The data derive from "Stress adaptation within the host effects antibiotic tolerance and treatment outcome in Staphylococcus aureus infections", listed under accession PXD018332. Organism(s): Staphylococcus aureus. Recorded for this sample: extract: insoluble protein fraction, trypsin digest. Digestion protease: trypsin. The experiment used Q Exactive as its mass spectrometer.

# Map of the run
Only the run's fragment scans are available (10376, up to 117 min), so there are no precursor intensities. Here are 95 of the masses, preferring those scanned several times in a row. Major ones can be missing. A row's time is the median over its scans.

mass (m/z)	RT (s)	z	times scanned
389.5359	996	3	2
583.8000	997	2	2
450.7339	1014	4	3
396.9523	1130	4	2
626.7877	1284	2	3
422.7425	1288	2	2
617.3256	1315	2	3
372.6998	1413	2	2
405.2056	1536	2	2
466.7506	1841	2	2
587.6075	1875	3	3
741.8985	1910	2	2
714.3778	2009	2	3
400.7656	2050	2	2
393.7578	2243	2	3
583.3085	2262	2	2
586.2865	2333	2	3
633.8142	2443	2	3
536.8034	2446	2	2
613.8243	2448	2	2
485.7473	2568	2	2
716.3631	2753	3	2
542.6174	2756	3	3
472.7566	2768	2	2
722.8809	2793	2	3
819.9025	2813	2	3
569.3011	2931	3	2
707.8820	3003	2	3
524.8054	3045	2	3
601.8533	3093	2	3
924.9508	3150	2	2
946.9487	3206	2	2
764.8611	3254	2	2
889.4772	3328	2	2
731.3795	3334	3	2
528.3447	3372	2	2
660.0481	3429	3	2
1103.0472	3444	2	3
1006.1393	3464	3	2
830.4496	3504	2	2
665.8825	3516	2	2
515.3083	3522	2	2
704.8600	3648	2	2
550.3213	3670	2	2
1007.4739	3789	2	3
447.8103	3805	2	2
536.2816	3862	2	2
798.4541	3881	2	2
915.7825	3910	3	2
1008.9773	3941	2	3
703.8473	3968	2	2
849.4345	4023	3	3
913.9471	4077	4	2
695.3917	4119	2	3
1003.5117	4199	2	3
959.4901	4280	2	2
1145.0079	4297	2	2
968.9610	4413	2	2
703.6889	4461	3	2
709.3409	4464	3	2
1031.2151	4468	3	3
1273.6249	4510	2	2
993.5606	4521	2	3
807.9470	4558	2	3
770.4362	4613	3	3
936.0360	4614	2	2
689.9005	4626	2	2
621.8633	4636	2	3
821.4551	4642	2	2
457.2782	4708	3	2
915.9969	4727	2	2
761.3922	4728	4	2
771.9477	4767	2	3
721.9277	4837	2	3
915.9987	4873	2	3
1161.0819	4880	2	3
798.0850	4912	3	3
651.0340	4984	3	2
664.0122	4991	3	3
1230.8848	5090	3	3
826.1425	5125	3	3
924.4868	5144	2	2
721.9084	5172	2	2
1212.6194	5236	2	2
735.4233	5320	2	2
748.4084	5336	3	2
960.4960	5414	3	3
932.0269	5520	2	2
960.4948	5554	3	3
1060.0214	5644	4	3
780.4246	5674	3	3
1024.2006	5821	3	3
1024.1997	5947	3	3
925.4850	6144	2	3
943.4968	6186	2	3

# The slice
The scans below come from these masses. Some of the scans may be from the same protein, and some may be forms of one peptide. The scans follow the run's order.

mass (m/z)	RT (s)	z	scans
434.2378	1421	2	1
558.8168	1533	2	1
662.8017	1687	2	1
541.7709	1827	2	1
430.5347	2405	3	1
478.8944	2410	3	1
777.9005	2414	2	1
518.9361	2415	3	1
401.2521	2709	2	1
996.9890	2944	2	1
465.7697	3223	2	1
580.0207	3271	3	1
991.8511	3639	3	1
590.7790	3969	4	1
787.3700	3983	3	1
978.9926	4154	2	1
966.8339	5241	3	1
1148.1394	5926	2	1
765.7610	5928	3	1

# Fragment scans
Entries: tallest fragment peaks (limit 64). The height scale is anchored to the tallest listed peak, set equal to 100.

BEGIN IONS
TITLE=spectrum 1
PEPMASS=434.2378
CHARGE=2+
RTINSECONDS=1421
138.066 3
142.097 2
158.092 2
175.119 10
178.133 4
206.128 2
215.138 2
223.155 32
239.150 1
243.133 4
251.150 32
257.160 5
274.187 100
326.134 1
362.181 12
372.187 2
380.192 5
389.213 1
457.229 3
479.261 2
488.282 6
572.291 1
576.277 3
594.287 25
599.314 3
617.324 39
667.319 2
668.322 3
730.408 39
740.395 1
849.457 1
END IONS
Candidate peptides: unknown

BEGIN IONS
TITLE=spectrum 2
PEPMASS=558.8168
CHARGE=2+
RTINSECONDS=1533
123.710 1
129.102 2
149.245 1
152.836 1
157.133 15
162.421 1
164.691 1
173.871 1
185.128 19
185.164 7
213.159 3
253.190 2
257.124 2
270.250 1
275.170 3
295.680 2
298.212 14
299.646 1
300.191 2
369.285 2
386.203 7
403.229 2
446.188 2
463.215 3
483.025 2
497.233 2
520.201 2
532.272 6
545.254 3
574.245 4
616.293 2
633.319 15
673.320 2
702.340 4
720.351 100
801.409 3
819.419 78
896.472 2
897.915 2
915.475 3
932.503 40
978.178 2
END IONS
Candidate peptides:
- AIIVSTEQQK (almost certain)
From: Glycosyltransferase (D7S40_09530, A0A641A676)
Annotation:
* 720.351 = y6
* 819.419 = y7
* 932.503 = y8
* 185.128 = b2
* 157.133 = a2
* 633.319 = y5
* 298.212 = b3
* 185.164 = int IV-28
* 386.203 = y3-17
* 532.272 = y4
* 702.340 = y6-18
* 275.170 = y2
* 915.475 = y8-17
* 801.409 = y7-18
* 213.159 = int IV
* 403.229 = y3
* 616.293 = y5-17
* 446.188 = int STEQ
* 129.102 = y1-18
* 257.124 = int QQ
* 300.191 = int IVS

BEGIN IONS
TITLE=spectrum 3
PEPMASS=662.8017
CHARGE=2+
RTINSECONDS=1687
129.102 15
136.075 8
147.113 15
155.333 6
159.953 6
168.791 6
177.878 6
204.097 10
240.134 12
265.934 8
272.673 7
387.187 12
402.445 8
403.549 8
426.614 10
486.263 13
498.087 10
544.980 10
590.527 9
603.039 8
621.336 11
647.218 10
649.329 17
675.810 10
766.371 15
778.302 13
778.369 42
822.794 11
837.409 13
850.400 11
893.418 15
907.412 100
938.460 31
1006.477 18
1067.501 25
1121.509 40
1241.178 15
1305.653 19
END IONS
Candidate peptides:
- RIESYEEVDNA (almost certain)
From: Spermidine/putrescine import ATP-binding protein PotA (potA, Q99V03)
Annotation:
* 907.412 = b7
* 778.369 = b6
* 1121.509 = b9
* 1006.477 = b8
* 649.329 = b5
* 486.263 = b4
* 621.336 = a5
* 204.097 = y2
* 136.075 = immonium Y

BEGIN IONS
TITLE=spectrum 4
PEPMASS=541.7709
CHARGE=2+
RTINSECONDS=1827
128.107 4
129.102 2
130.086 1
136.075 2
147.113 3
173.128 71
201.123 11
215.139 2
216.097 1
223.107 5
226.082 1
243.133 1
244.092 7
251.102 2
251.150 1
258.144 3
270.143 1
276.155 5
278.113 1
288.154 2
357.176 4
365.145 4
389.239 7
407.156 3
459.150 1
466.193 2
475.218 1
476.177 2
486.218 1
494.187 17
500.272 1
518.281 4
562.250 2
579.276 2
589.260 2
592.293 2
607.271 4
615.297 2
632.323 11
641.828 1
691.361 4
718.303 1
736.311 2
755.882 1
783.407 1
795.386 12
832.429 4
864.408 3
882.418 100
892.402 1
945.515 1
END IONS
Candidate peptides:
- SISYNEIEK (almost certain)
From: YokE-like PH domain-containing protein (D7S40_08865, A0A641A8C6)
Annotation:
* 882.418 = y7
* 173.128 = a2
* 494.187 = int SYNE
* 795.386 = y6
* 201.123 = b2
* 632.323 = y5
* 389.239 = y3
* 244.092 = int NE
* 223.107 = int SY-28
* 276.155 = y2
* 357.176 = int NEI
* 518.281 = y4
* 365.145 = int SYN
* 864.408 = y7-18
* 258.144 = y2-18
* 407.156 = int YNE
* 147.113 = y1
* 136.075 = immonium Y
* 288.154 = b3
* 251.102 = int SY
* 215.139 = int EI-28
* 615.297 = y5-17
* 129.102 = y1-18
* 270.143 = b3-18
* 500.272 = y4-18
* 243.133 = int EI
* 278.113 = int YN
* 486.218 = int NEIE
* 216.097 = int NE-28
* 130.086 = y1-17
* 226.082 = int NE-18

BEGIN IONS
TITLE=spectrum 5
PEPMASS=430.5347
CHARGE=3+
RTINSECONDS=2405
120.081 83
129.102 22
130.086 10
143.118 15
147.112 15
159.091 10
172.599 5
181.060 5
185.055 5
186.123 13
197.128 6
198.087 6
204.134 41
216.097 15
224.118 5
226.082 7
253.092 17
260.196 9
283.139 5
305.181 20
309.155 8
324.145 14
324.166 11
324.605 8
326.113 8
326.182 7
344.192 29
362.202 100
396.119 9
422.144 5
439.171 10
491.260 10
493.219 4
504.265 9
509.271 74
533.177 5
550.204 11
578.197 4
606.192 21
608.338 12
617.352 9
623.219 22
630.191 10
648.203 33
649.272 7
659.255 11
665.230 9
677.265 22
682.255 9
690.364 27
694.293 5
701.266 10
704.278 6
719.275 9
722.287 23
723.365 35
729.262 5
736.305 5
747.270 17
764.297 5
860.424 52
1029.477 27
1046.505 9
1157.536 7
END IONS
Candidate peptides:
- NEWHDVFGTGK (almost certain)
From: S-ribosylhomocysteine lyase (luxS, P65329)
Annotation:
* 362.202 = y4
* 120.081 = immonium F
* 509.271 = y5
* 860.424 = y8
* 204.134 = y2
* 723.365 = y7
* 344.192 = y4-18
* 1029.477 = y9-17
* 129.102 = y1-18
* 305.181 = y3
* 253.092 = int HD
* 147.112 = y1
* 216.097 = a2
* 324.145 = int WH
* 186.123 = y2-18
* 608.338 = y6
* 550.204 = b4-17
* 159.091 = immonium W
* 130.086 = y1-17
* 439.171 = int WHD
* 491.260 = y5-18
* 682.255 = b5
* 665.230 = b5-17
* 1046.505 = y9
* 226.082 = b2-18
* 1157.536 = y10-18
* 764.297 = b6-17
* 172.599 = y4-18(2+)

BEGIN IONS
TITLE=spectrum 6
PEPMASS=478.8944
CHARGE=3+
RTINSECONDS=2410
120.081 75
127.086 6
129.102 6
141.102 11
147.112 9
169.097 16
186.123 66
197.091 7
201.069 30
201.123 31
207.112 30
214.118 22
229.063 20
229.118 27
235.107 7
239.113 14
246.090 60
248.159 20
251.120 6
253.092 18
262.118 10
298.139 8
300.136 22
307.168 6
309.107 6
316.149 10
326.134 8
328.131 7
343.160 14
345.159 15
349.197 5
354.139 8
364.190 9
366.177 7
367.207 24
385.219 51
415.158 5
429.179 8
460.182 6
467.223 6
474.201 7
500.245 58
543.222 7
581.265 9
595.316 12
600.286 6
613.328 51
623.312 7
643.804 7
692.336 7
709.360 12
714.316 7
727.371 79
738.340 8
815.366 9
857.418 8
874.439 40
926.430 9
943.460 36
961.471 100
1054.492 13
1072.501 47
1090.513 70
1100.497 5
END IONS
Candidate peptides:
- MNVESFNLDHTK (almost certain)
From: S-ribosylhomocysteine lyase (luxS, P65329)
Annotation:
* 961.471 = y8
* 727.371 = y6
* 120.081 = immonium F
* 1090.513 = y9
* 186.123 = int NV-28
* 246.090 = b2
* 500.245 = y4
* 613.328 = y5
* 385.219 = y3
* 1072.501 = y9-18
* 874.439 = y7
* 943.460 = y8-18
* 201.123 = int VE-28
* 207.112 = int SF-28
* 229.118 = int VE
* 367.207 = y3-18
* 214.118 = int NV
* 229.063 = b2-17
* 248.159 = y2
* 253.092 = int DH
* 345.159 = b3
* 343.160 = int NVE
* 239.113 = int HT
* 595.316 = y5-18
* 709.360 = y6-18
* 262.118 = int FN
* 316.149 = int VES
* 147.112 = y1
* 364.190 = y6(2+)
* 354.139 = int DHT
* 857.418 = y7-17
* 298.139 = int VES-18
* 366.177 = int LDH
* 643.804 = y11-17(2+)
* 328.131 = b3-17
* 474.201 = b4
* 543.222 = b5-18
* 235.107 = int SF
* 467.223 = int LDHT
* 129.102 = y1-18
* 307.168 = y5(2+)

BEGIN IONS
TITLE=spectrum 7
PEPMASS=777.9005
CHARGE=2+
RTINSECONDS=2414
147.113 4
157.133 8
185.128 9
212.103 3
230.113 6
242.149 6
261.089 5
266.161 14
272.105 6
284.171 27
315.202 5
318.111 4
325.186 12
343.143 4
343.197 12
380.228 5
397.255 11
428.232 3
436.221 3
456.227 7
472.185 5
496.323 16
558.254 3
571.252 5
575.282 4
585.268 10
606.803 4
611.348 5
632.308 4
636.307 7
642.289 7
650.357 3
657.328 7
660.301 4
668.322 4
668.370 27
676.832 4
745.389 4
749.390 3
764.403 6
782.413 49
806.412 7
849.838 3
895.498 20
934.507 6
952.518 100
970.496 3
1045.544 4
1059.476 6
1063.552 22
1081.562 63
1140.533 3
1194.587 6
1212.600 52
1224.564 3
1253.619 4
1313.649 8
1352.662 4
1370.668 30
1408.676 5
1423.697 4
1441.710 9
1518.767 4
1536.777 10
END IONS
Candidate peptides:
- LAGTMEGLNGDVIHK (almost certain)
From: S-ribosylhomocysteine lyase (luxS, P65329)
Annotation:
* 952.518 = y9
* 1081.562 = y10
* 1212.600 = y11
* 782.413 = y7
* 1370.668 = y13
* 668.370 = y6
* 284.171 = y2
* 1063.552 = y10-18
* 895.498 = y8
* 496.323 = y4
* 266.161 = y2-18
* 325.186 = b4-18
* 343.197 = b4
* 397.255 = y3
* 585.268 = b6-18
* 185.128 = b2
* 1441.710 = y14
* 157.133 = a2
* 1313.649 = y12
* 456.227 = b5-18
* 657.328 = y12(2+)
* 642.289 = b7-18
* 242.149 = b3
* 934.507 = y9-18
* 764.403 = y7-18
* 1059.476 = b11
* 230.113 = int AGT
* 1194.587 = y11-18
* 315.202 = a4
* 380.228 = y3-17
* 1408.676 = b14
* 261.089 = int ME
* 611.348 = y5
* 660.301 = b7
* 147.113 = y1
* 676.832 = y13-18(2+)
* 1352.662 = y13-18
* 1253.619 = b13-18
* 606.803 = y11(2+)
* 318.111 = int MEG
* 1423.697 = y14-18
* 632.308 = a7
* 650.357 = y6-18
* 212.103 = int AGT-18
* 1140.533 = b12-18

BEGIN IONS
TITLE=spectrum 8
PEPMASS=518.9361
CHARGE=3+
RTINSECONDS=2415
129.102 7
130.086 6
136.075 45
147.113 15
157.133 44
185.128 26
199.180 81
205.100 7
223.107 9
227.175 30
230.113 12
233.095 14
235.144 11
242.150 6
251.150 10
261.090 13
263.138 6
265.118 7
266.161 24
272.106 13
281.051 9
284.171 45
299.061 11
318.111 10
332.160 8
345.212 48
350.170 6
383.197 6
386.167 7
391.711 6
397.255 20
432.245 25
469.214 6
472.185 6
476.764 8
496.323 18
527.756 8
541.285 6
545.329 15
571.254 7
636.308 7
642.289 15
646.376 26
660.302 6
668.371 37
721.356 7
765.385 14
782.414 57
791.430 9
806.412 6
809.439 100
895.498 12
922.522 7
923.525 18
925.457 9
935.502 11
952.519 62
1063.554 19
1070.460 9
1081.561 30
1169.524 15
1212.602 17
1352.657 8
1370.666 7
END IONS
The same neutral mass as scan 7, in a different charge state and at about the same time. Recurring here: that scan's y4, y6, y7, y8, y9, y10, y11 and y13.
Candidate peptides:
- LAGTMEGLNGDVIHK (almost certain)
From: S-ribosylhomocysteine lyase (luxS, P65329)
Annotation:
* 952.519 = y9
* 782.414 = y7
* 284.171 = y2
* 157.133 = a2
* 668.371 = y6
* 1081.561 = y10
* 185.128 = b2
* 266.161 = y2-18
* 397.255 = y3
* 1063.554 = y10-18
* 496.323 = y4
* 1212.602 = y11
* 147.113 = y1
* 642.289 = b7-18
* 765.385 = y7-17
* 233.095 = int TM
* 261.090 = int ME
* 895.498 = y8
* 230.113 = int AGT
* 318.111 = int MEG
* 251.150 = int IH
* 476.764 = y9(2+)
* 1352.657 = y13-18
* 205.100 = int TM-28
* 129.102 = y1-18
* 1370.666 = y13
* 721.356 = y14(2+)
* 386.167 = int NGDV
* 130.086 = y1-17
* 660.302 = b7
* 541.285 = y10(2+)
* 242.150 = b3
* 391.711 = y7(2+)
* 383.197 = y7-17(2+)

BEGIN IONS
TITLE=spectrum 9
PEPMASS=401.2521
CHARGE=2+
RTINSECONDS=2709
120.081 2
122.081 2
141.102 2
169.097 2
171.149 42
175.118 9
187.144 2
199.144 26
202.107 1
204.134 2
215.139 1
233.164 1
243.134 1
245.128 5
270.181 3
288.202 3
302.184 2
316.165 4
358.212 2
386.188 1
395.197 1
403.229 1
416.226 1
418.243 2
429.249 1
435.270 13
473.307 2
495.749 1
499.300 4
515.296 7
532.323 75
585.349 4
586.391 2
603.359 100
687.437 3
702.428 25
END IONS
Candidate peptides:
- VVAPFIR (almost certain)
From: S-ribosylhomocysteine lyase (luxS, P65329)
Annotation:
* 603.359 = y5
* 532.323 = y4
* 171.149 = a2
* 199.144 = b2
* 702.428 = y6
* 435.270 = y3
* 175.118 = y1
* 515.296 = y4-17
* 245.128 = int PF
* 316.165 = int APF
* 288.202 = y2
* 270.181 = b3
* 169.097 = int AP
* 418.243 = y3-17
* 120.081 = immonium F
* 302.184 = y5(2+)
* 141.102 = int AP-28
* 358.212 = int PFI
* 429.249 = int APFI

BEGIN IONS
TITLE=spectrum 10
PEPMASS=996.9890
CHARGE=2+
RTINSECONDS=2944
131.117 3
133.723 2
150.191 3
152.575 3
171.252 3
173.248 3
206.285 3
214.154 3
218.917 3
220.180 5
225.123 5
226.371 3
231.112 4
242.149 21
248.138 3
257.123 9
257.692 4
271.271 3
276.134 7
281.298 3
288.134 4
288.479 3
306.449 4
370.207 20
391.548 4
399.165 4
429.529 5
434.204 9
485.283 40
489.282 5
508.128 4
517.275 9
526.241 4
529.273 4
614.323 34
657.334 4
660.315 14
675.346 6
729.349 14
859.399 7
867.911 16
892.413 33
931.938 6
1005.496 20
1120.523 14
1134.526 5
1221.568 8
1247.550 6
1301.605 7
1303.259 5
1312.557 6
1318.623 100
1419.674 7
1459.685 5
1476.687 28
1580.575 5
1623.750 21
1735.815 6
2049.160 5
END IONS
Candidate peptides:
- IQQFGTPTDIYDEPVNR (almost certain)
From: Spermidine/putrescine import ATP-binding protein PotA (potA, Q99V03)
Annotation:
* 1318.623 = y11
* 485.283 = y4
* 614.323 = y5
* 892.413 = y7
* 1476.687 = y13
* 242.149 = b2
* 1623.750 = y14
* 1005.496 = y8
* 370.207 = b3
* 729.349 = y6
* 1120.523 = y9
* 517.275 = b4
* 257.123 = int QQ
* 434.204 = int QFGT
* 1221.568 = y10
* 276.134 = int QF
* 1419.674 = y12
* 1301.605 = y11-17
* 675.346 = b6
* 225.123 = b2-17
* 489.282 = a4
* 657.334 = b6-18
* 214.154 = a2
* 248.138 = int QF-28

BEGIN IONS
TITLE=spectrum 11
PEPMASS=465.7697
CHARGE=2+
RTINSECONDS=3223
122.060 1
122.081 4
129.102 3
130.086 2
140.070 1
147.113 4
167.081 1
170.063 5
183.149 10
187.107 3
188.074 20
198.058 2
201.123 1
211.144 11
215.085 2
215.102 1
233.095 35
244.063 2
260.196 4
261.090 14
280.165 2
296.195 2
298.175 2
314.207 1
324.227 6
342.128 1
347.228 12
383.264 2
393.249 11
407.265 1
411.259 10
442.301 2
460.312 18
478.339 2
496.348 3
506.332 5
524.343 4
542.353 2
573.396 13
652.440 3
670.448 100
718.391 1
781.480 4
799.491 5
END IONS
Candidate peptides:
- MEPLLSLK (almost certain)
From: Spermidine/putrescine import ATP-binding protein PotA (potA, Q99V03)
Annotation:
* 670.448 = y6
* 233.095 = a2
* 460.312 = y4
* 261.090 = b2
* 573.396 = y5
* 347.228 = y3
* 211.144 = int PL
* 411.259 = int PLLS
* 183.149 = int PL-28
* 324.227 = int PLL
* 799.491 = y7
* 147.113 = y1
* 781.480 = y7-18
* 260.196 = y2
* 524.343 = int PLLSL
* 129.102 = y1-18
* 652.440 = y6-18
* 442.301 = y4-18
* 130.086 = y1-17
* 296.195 = int LLS-18
* 201.123 = int LS
* 314.207 = int LLS

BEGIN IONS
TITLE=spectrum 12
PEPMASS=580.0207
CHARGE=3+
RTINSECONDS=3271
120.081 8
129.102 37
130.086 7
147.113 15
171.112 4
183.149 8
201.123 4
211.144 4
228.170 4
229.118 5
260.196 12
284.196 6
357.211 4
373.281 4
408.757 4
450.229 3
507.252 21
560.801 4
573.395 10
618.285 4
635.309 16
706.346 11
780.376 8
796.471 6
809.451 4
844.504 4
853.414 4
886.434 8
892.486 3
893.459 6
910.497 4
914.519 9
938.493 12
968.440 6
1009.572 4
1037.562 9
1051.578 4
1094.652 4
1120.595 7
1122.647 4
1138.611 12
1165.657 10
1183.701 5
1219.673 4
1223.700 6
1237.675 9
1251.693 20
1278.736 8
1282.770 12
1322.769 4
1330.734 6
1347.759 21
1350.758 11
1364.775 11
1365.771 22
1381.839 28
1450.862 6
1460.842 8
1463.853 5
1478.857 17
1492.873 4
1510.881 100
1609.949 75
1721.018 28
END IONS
Candidate peptides:
- KVEVVIRPEDISLIK (almost certain)
From: Spermidine/putrescine import ATP-binding protein PotA (potA, Q99V03)
Annotation:
* 1510.881 = y13
* 1609.949 = y14
* 129.102 = y1-18
* 1381.839 = y12
* 1365.771 = b12
* 1347.759 = b12-18
* 1478.857 = b13
* 147.113 = y1
* 1282.770 = y11
* 260.196 = y2
* 1165.657 = b10
* 573.395 = y5
* 914.519 = y8
* 1278.736 = b11
* 1460.842 = b13-18
* 130.086 = y1-17
* 1450.862 = a13
* 796.471 = b14(2+)
* 229.118 = int VE
* 1183.701 = y10
* 211.144 = b2-17
* 1492.873 = y13-18
* 357.211 = b3
* 373.281 = y3
* 228.170 = b2
* 201.123 = int IS

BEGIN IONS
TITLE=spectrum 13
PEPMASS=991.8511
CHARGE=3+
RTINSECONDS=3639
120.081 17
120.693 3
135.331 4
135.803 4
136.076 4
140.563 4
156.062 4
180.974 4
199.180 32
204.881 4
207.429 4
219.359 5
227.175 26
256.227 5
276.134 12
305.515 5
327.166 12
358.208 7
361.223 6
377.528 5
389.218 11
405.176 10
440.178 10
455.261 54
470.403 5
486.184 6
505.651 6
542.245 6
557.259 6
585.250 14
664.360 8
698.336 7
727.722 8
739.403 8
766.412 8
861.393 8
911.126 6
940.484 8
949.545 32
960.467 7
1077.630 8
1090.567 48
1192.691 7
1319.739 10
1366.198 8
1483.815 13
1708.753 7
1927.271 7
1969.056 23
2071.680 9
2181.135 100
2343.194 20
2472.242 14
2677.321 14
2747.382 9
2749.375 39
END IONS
Candidate peptides:
- LIAGFEYPDSGEVIYQNKPIGNLPPNK (highly likely)
From: Spermidine/putrescine import ATP-binding protein PotA (potA, Q99V03)
Annotation:
* 455.261 = y4
* 1090.567 = y20(2+)
* 949.545 = y9
* 199.180 = a2
* 227.175 = b2
* 2343.194 = y21
* 120.081 = immonium F
* 2472.242 = y22
* 585.250 = int PDSGEV
* 276.134 = int AGF
* 389.218 = int IAGF
* 440.178 = int FEY
* 1319.739 = y12
* 405.176 = int AGFE
* 2747.382 = y25
* 1077.630 = y10
* 739.403 = y7
* 358.208 = y3
* 486.184 = int PDSGE
* 136.076 = immonium Y

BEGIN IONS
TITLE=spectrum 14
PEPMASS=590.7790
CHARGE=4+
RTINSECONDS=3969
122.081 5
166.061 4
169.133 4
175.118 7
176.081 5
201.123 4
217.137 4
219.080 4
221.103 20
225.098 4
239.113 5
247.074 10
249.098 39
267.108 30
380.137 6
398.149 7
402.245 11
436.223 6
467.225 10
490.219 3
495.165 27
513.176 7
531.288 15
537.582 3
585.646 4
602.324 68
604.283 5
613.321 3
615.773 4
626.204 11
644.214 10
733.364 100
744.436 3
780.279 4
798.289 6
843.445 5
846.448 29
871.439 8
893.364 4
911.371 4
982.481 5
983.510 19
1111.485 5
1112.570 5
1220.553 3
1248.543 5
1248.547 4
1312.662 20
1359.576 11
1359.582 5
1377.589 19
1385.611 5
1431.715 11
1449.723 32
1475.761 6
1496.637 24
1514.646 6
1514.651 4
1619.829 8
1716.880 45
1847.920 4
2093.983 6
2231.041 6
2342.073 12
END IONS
Candidate peptides:
- EHMDMPGLHSLEHLMAENIR (almost certain)
From: S-ribosylhomocysteine lyase (luxS, P65329)
Annotation:
* 733.364 = y6
* 602.324 = y5
* 1716.880 = y15
* 249.098 = b2-18
* 1449.723 = y12
* 267.108 = b2
* 846.448 = y7
* 495.165 = b4-18
* 1496.637 = b13-18
* 1312.662 = y11
* 1377.589 = b12
* 983.510 = y8
* 531.288 = y4
* 626.204 = b5-18
* 1431.715 = y12-18
* 402.245 = y3
* 247.074 = int MD
* 644.214 = b5
* 467.225 = int HSLE
* 1619.829 = y14
* 398.149 = b3
* 513.176 = b4
* 175.118 = y1
* 2231.041 = y19
* 2093.983 = y18
* 798.289 = b7
* 380.137 = b3-18
* 239.113 = a2
* 1359.582 = b12-18
* 1514.651 = b13
* 219.080 = int MD-28
* 615.773 = b11-18(2+)
* 893.364 = b8-18
* 201.123 = int SL
* 1248.547 = b11
* 780.279 = b7-18
* 911.371 = b8
* 1847.920 = y16
* 225.098 = int HS
* 1220.553 = a11
* 613.321 = y10(2+)

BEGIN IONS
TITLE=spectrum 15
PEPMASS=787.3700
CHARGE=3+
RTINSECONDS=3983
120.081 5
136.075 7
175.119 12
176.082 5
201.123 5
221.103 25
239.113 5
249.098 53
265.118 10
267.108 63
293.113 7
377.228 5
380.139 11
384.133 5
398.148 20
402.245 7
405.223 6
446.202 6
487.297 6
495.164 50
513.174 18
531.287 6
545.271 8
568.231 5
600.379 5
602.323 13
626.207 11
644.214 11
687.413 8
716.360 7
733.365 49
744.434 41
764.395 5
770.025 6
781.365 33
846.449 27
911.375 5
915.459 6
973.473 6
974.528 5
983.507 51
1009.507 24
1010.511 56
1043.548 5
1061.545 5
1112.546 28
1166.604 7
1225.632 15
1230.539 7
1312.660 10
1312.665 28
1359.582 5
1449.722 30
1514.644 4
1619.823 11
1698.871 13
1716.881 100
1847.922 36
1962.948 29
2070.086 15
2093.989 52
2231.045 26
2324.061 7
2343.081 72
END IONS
Same neutral mass as scan 14, in a different charge state and at about the same time. Shared peaks include that scan's y8, y11, y12, y14, y15, y16, y18 and y19.
Candidate peptides:
- EHMDMPGLHSLEHLMAENIR (almost certain)
From: S-ribosylhomocysteine lyase (luxS, P65329)
Annotation:
* 1716.881 = y15
* 267.108 = b2
* 249.098 = b2-18
* 2093.989 = y18
* 983.507 = y8
* 495.164 = b4-18
* 733.365 = y6
* 1847.922 = y16
* 781.365 = prec-18(3+)
* 1449.722 = y12
* 1962.948 = y17
* 1312.665 = y11
* 1112.546 = y9
* 846.449 = y7
* 2231.045 = y19
* 398.148 = b3
* 513.174 = b4
* 1225.632 = y10
* 1698.871 = y15-18
* 602.323 = y5
* 175.119 = y1
* 380.139 = b3-18
* 644.214 = b5
* 626.207 = b5-18
* 1619.823 = y14
* 402.245 = y3
* 1230.539 = b11-18
* 716.360 = y12-18(2+)
* 915.459 = y16-18(2+)
* 531.287 = y4
* 405.223 = int PGLH
* 239.113 = a2
* 911.375 = b8
* 201.123 = int SL
* 1359.582 = b12-18
* 568.231 = b10(2+)
* 384.133 = int HMD
* 1514.644 = b13

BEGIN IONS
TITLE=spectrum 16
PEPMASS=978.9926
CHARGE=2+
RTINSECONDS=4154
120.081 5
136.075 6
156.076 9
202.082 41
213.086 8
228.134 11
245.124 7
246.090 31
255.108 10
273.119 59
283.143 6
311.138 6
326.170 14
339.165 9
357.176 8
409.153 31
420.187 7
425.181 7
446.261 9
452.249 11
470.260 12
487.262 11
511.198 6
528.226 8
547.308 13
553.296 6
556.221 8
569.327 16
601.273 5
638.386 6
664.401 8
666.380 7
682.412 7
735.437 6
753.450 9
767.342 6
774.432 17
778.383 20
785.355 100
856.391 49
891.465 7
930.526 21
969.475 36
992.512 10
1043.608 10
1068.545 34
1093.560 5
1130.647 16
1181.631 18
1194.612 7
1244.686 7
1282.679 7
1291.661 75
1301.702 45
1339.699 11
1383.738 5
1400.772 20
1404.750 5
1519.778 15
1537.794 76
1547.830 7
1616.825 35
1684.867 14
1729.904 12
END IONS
Candidate peptides:
- MNYFVGNSLGVNLTGIEK via the M+1 peak (almost certain)
From: Glycosyltransferase (D7S40_09530, A0A641A676)
Annotation:
* 1301.702 = y13
* 409.153 = b3
* 246.090 = b2
* 930.526 = y9
* 1400.772 = y14
* 774.432 = y7
* 1130.647 = y11
* 547.308 = y5
* 1043.608 = y10
* 446.261 = y4
* 528.226 = a4
* 556.221 = b4
* 425.181 = int NYF
* 1244.686 = y12
* 1547.830 = y15
* 136.075 = immonium Y
* 1383.738 = y14-17
* 120.081 = immonium F

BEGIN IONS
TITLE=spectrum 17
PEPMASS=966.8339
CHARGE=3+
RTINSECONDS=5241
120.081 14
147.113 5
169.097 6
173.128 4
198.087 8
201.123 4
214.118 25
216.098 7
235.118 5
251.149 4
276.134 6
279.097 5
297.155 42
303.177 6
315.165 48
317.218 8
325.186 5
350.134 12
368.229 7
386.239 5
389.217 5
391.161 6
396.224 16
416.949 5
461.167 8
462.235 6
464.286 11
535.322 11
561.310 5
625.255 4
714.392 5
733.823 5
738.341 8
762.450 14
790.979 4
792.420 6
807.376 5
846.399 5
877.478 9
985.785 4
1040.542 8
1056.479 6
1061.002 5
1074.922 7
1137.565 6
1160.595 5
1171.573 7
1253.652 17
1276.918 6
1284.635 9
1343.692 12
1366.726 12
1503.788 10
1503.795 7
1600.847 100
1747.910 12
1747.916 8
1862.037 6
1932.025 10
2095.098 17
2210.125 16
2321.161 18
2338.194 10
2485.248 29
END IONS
Candidate peptides:
- VNTVFQDYALFPHLNVYDNIAFGLK (almost certain)
From: Spermidine/putrescine import ATP-binding protein PotA (potA, Q99V03)
Annotation:
* 1600.847 = y14
* 315.165 = b3
* 297.155 = b3-18
* 2485.248 = y21
* 214.118 = b2
* 2321.161 = y20-17
* 2095.098 = y18
* 1253.652 = y11
* 396.224 = b4-18
* 2210.125 = y19
* 762.450 = y7
* 120.081 = immonium F
* 350.134 = int DYA
* 1366.726 = y12
* 464.286 = y4
* 535.322 = y5
* 2338.194 = y20
* 1932.025 = y17
* 877.478 = y8
* 317.218 = y3
* 1040.542 = y9
* 198.087 = int NT-18
* 1747.916 = y15
* 216.098 = int NT
* 1503.795 = y13
* 276.134 = int FQ
* 391.161 = int FQD
* 792.420 = y14-17(2+)
* 462.235 = int NTVF
* 147.113 = y1
* 235.118 = int PH
* 1160.595 = y20-18(2+)
* 279.097 = int DY
* 561.310 = int PHLNV
* 389.217 = int IAFG
* 201.123 = int TV
* 251.149 = int HL
* 173.128 = int TV-28

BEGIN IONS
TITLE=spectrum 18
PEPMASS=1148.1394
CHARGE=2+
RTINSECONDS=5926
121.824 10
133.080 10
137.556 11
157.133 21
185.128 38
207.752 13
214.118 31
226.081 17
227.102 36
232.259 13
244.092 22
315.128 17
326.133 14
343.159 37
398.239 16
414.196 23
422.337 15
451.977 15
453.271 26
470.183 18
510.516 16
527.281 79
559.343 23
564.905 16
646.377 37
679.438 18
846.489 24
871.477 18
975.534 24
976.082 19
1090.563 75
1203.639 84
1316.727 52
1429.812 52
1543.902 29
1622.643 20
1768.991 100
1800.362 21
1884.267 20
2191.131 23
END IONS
Candidate peptides:
- AIVNEPEILLLDESLSALDLK (almost certain)
From: Spermidine/putrescine import ATP-binding protein PotA (potA, Q99V03)
Annotation:
* 1768.991 = y16
* 1203.639 = y11
* 527.281 = b5
* 1090.563 = y10
* 1429.812 = y13
* 1316.727 = y12
* 185.128 = b2
* 646.377 = y6
* 343.159 = int VNE
* 227.102 = int EP
* 214.118 = int VN
* 453.271 = int PEIL
* 846.489 = y8
* 975.534 = y9
* 559.343 = y5
* 244.092 = int NE
* 157.133 = a2
* 679.438 = int PEILLL
* 226.081 = int NE-18
* 398.239 = b4

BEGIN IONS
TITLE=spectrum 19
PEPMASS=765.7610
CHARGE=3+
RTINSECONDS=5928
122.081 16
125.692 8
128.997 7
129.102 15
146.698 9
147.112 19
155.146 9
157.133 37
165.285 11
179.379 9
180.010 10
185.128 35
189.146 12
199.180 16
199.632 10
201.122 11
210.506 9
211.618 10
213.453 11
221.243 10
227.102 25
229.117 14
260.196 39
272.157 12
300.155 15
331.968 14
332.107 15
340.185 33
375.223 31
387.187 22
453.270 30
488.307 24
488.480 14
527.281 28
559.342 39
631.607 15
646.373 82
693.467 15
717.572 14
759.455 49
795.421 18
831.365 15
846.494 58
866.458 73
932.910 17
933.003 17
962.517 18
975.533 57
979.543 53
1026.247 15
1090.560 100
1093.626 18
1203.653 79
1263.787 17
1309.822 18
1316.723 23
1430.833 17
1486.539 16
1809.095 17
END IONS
Same neutral mass as scan 18, at another charge and at about the same time. The peaks in common include that scan's b5, y5, y6, y8, y9, y10, y11 and y12.
Candidate peptides:
- AIVNEPEILLLDESLSALDLK (almost certain)
From: Spermidine/putrescine import ATP-binding protein PotA (potA, Q99V03)
Annotation:
* 1090.560 = y10
* 646.373 = y6
* 1203.653 = y11
* 866.458 = b8
* 846.494 = y8
* 975.533 = y9
* 979.543 = b9
* 759.455 = y7
* 559.342 = y5
* 260.196 = y2
* 157.133 = a2
* 185.128 = b2
* 340.185 = int PEI
* 375.223 = y3
* 453.270 = int PEIL
* 527.281 = b5
* 227.102 = int EP
* 488.307 = y4
* 1316.723 = y12
* 387.187 = int SALD
* 147.112 = y1
* 962.517 = b9-17
* 129.102 = y1-18
* 332.107 = int DES
* 300.155 = int ALD
* 229.117 = int LD
* 201.122 = int SL

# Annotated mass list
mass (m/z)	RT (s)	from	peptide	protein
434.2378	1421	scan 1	not assigned	-
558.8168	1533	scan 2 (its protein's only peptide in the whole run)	AIIVSTEQQK	Glycosyltransferase (A0A641A676) (rests on one peptide)
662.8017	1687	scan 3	RIESYEEVDNA	potA
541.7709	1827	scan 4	SISYNEIEK	YokE-like PH domain-containing protein (A0A641A8C6)
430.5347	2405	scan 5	NEWHDVFGTGK	luxS
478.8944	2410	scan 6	MNVESFNLDHTK	luxS
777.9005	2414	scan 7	LAGTMEGLNGDVIHK	luxS
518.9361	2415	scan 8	LAGTMEGLNGDVIHK	luxS
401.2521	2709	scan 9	VVAPFIR	luxS
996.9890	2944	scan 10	IQQFGTPTDIYDEPVNR	potA
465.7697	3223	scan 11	MEPLLSLK	potA
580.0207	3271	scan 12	KVEVVIRPEDISLIK	potA
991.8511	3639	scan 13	LIAGFEYPDSGEVIYQNKPIGNLPPNK	potA
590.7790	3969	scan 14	EHMDMPGLHSLEHLMAENIR	luxS
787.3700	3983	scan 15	EHMDMPGLHSLEHLMAENIR	luxS
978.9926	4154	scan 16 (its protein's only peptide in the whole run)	MNYFVGNSLGVNLTGIEK via the M+1 peak	Glycosyltransferase (A0A641A676) (rests on one peptide)
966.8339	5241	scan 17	VNTVFQDYALFPHLNVYDNIAFGLK	potA
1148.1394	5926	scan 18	AIVNEPEILLLDESLSALDLK	potA
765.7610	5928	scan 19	AIVNEPEILLLDESLSALDLK	potA

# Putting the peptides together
- Scans 2 and 16: 2 peptides of Glycosyltransferase (D7S40_09530, A0A641A676). These scans cover residues 1-18 and 277-286 of its 496 residues.
- Scans 3, 10, 11, 12, 13, 17, 18 and 19: 7 peptides of Spermidine/putrescine import ATP-binding protein PotA (potA, Q99V03). These scans cover residues 1-8, 49-75, 78-102, 148-168, 213-229, 270-284 and 354-364 of its 364 residues.
- Scans 5, 6, 7, 8, 9, 14 and 15: 5 peptides of S-ribosylhomocysteine lyase (luxS, P65329). These scans cover residues 4-37, 48-67 and 146-156 of its 156 residues.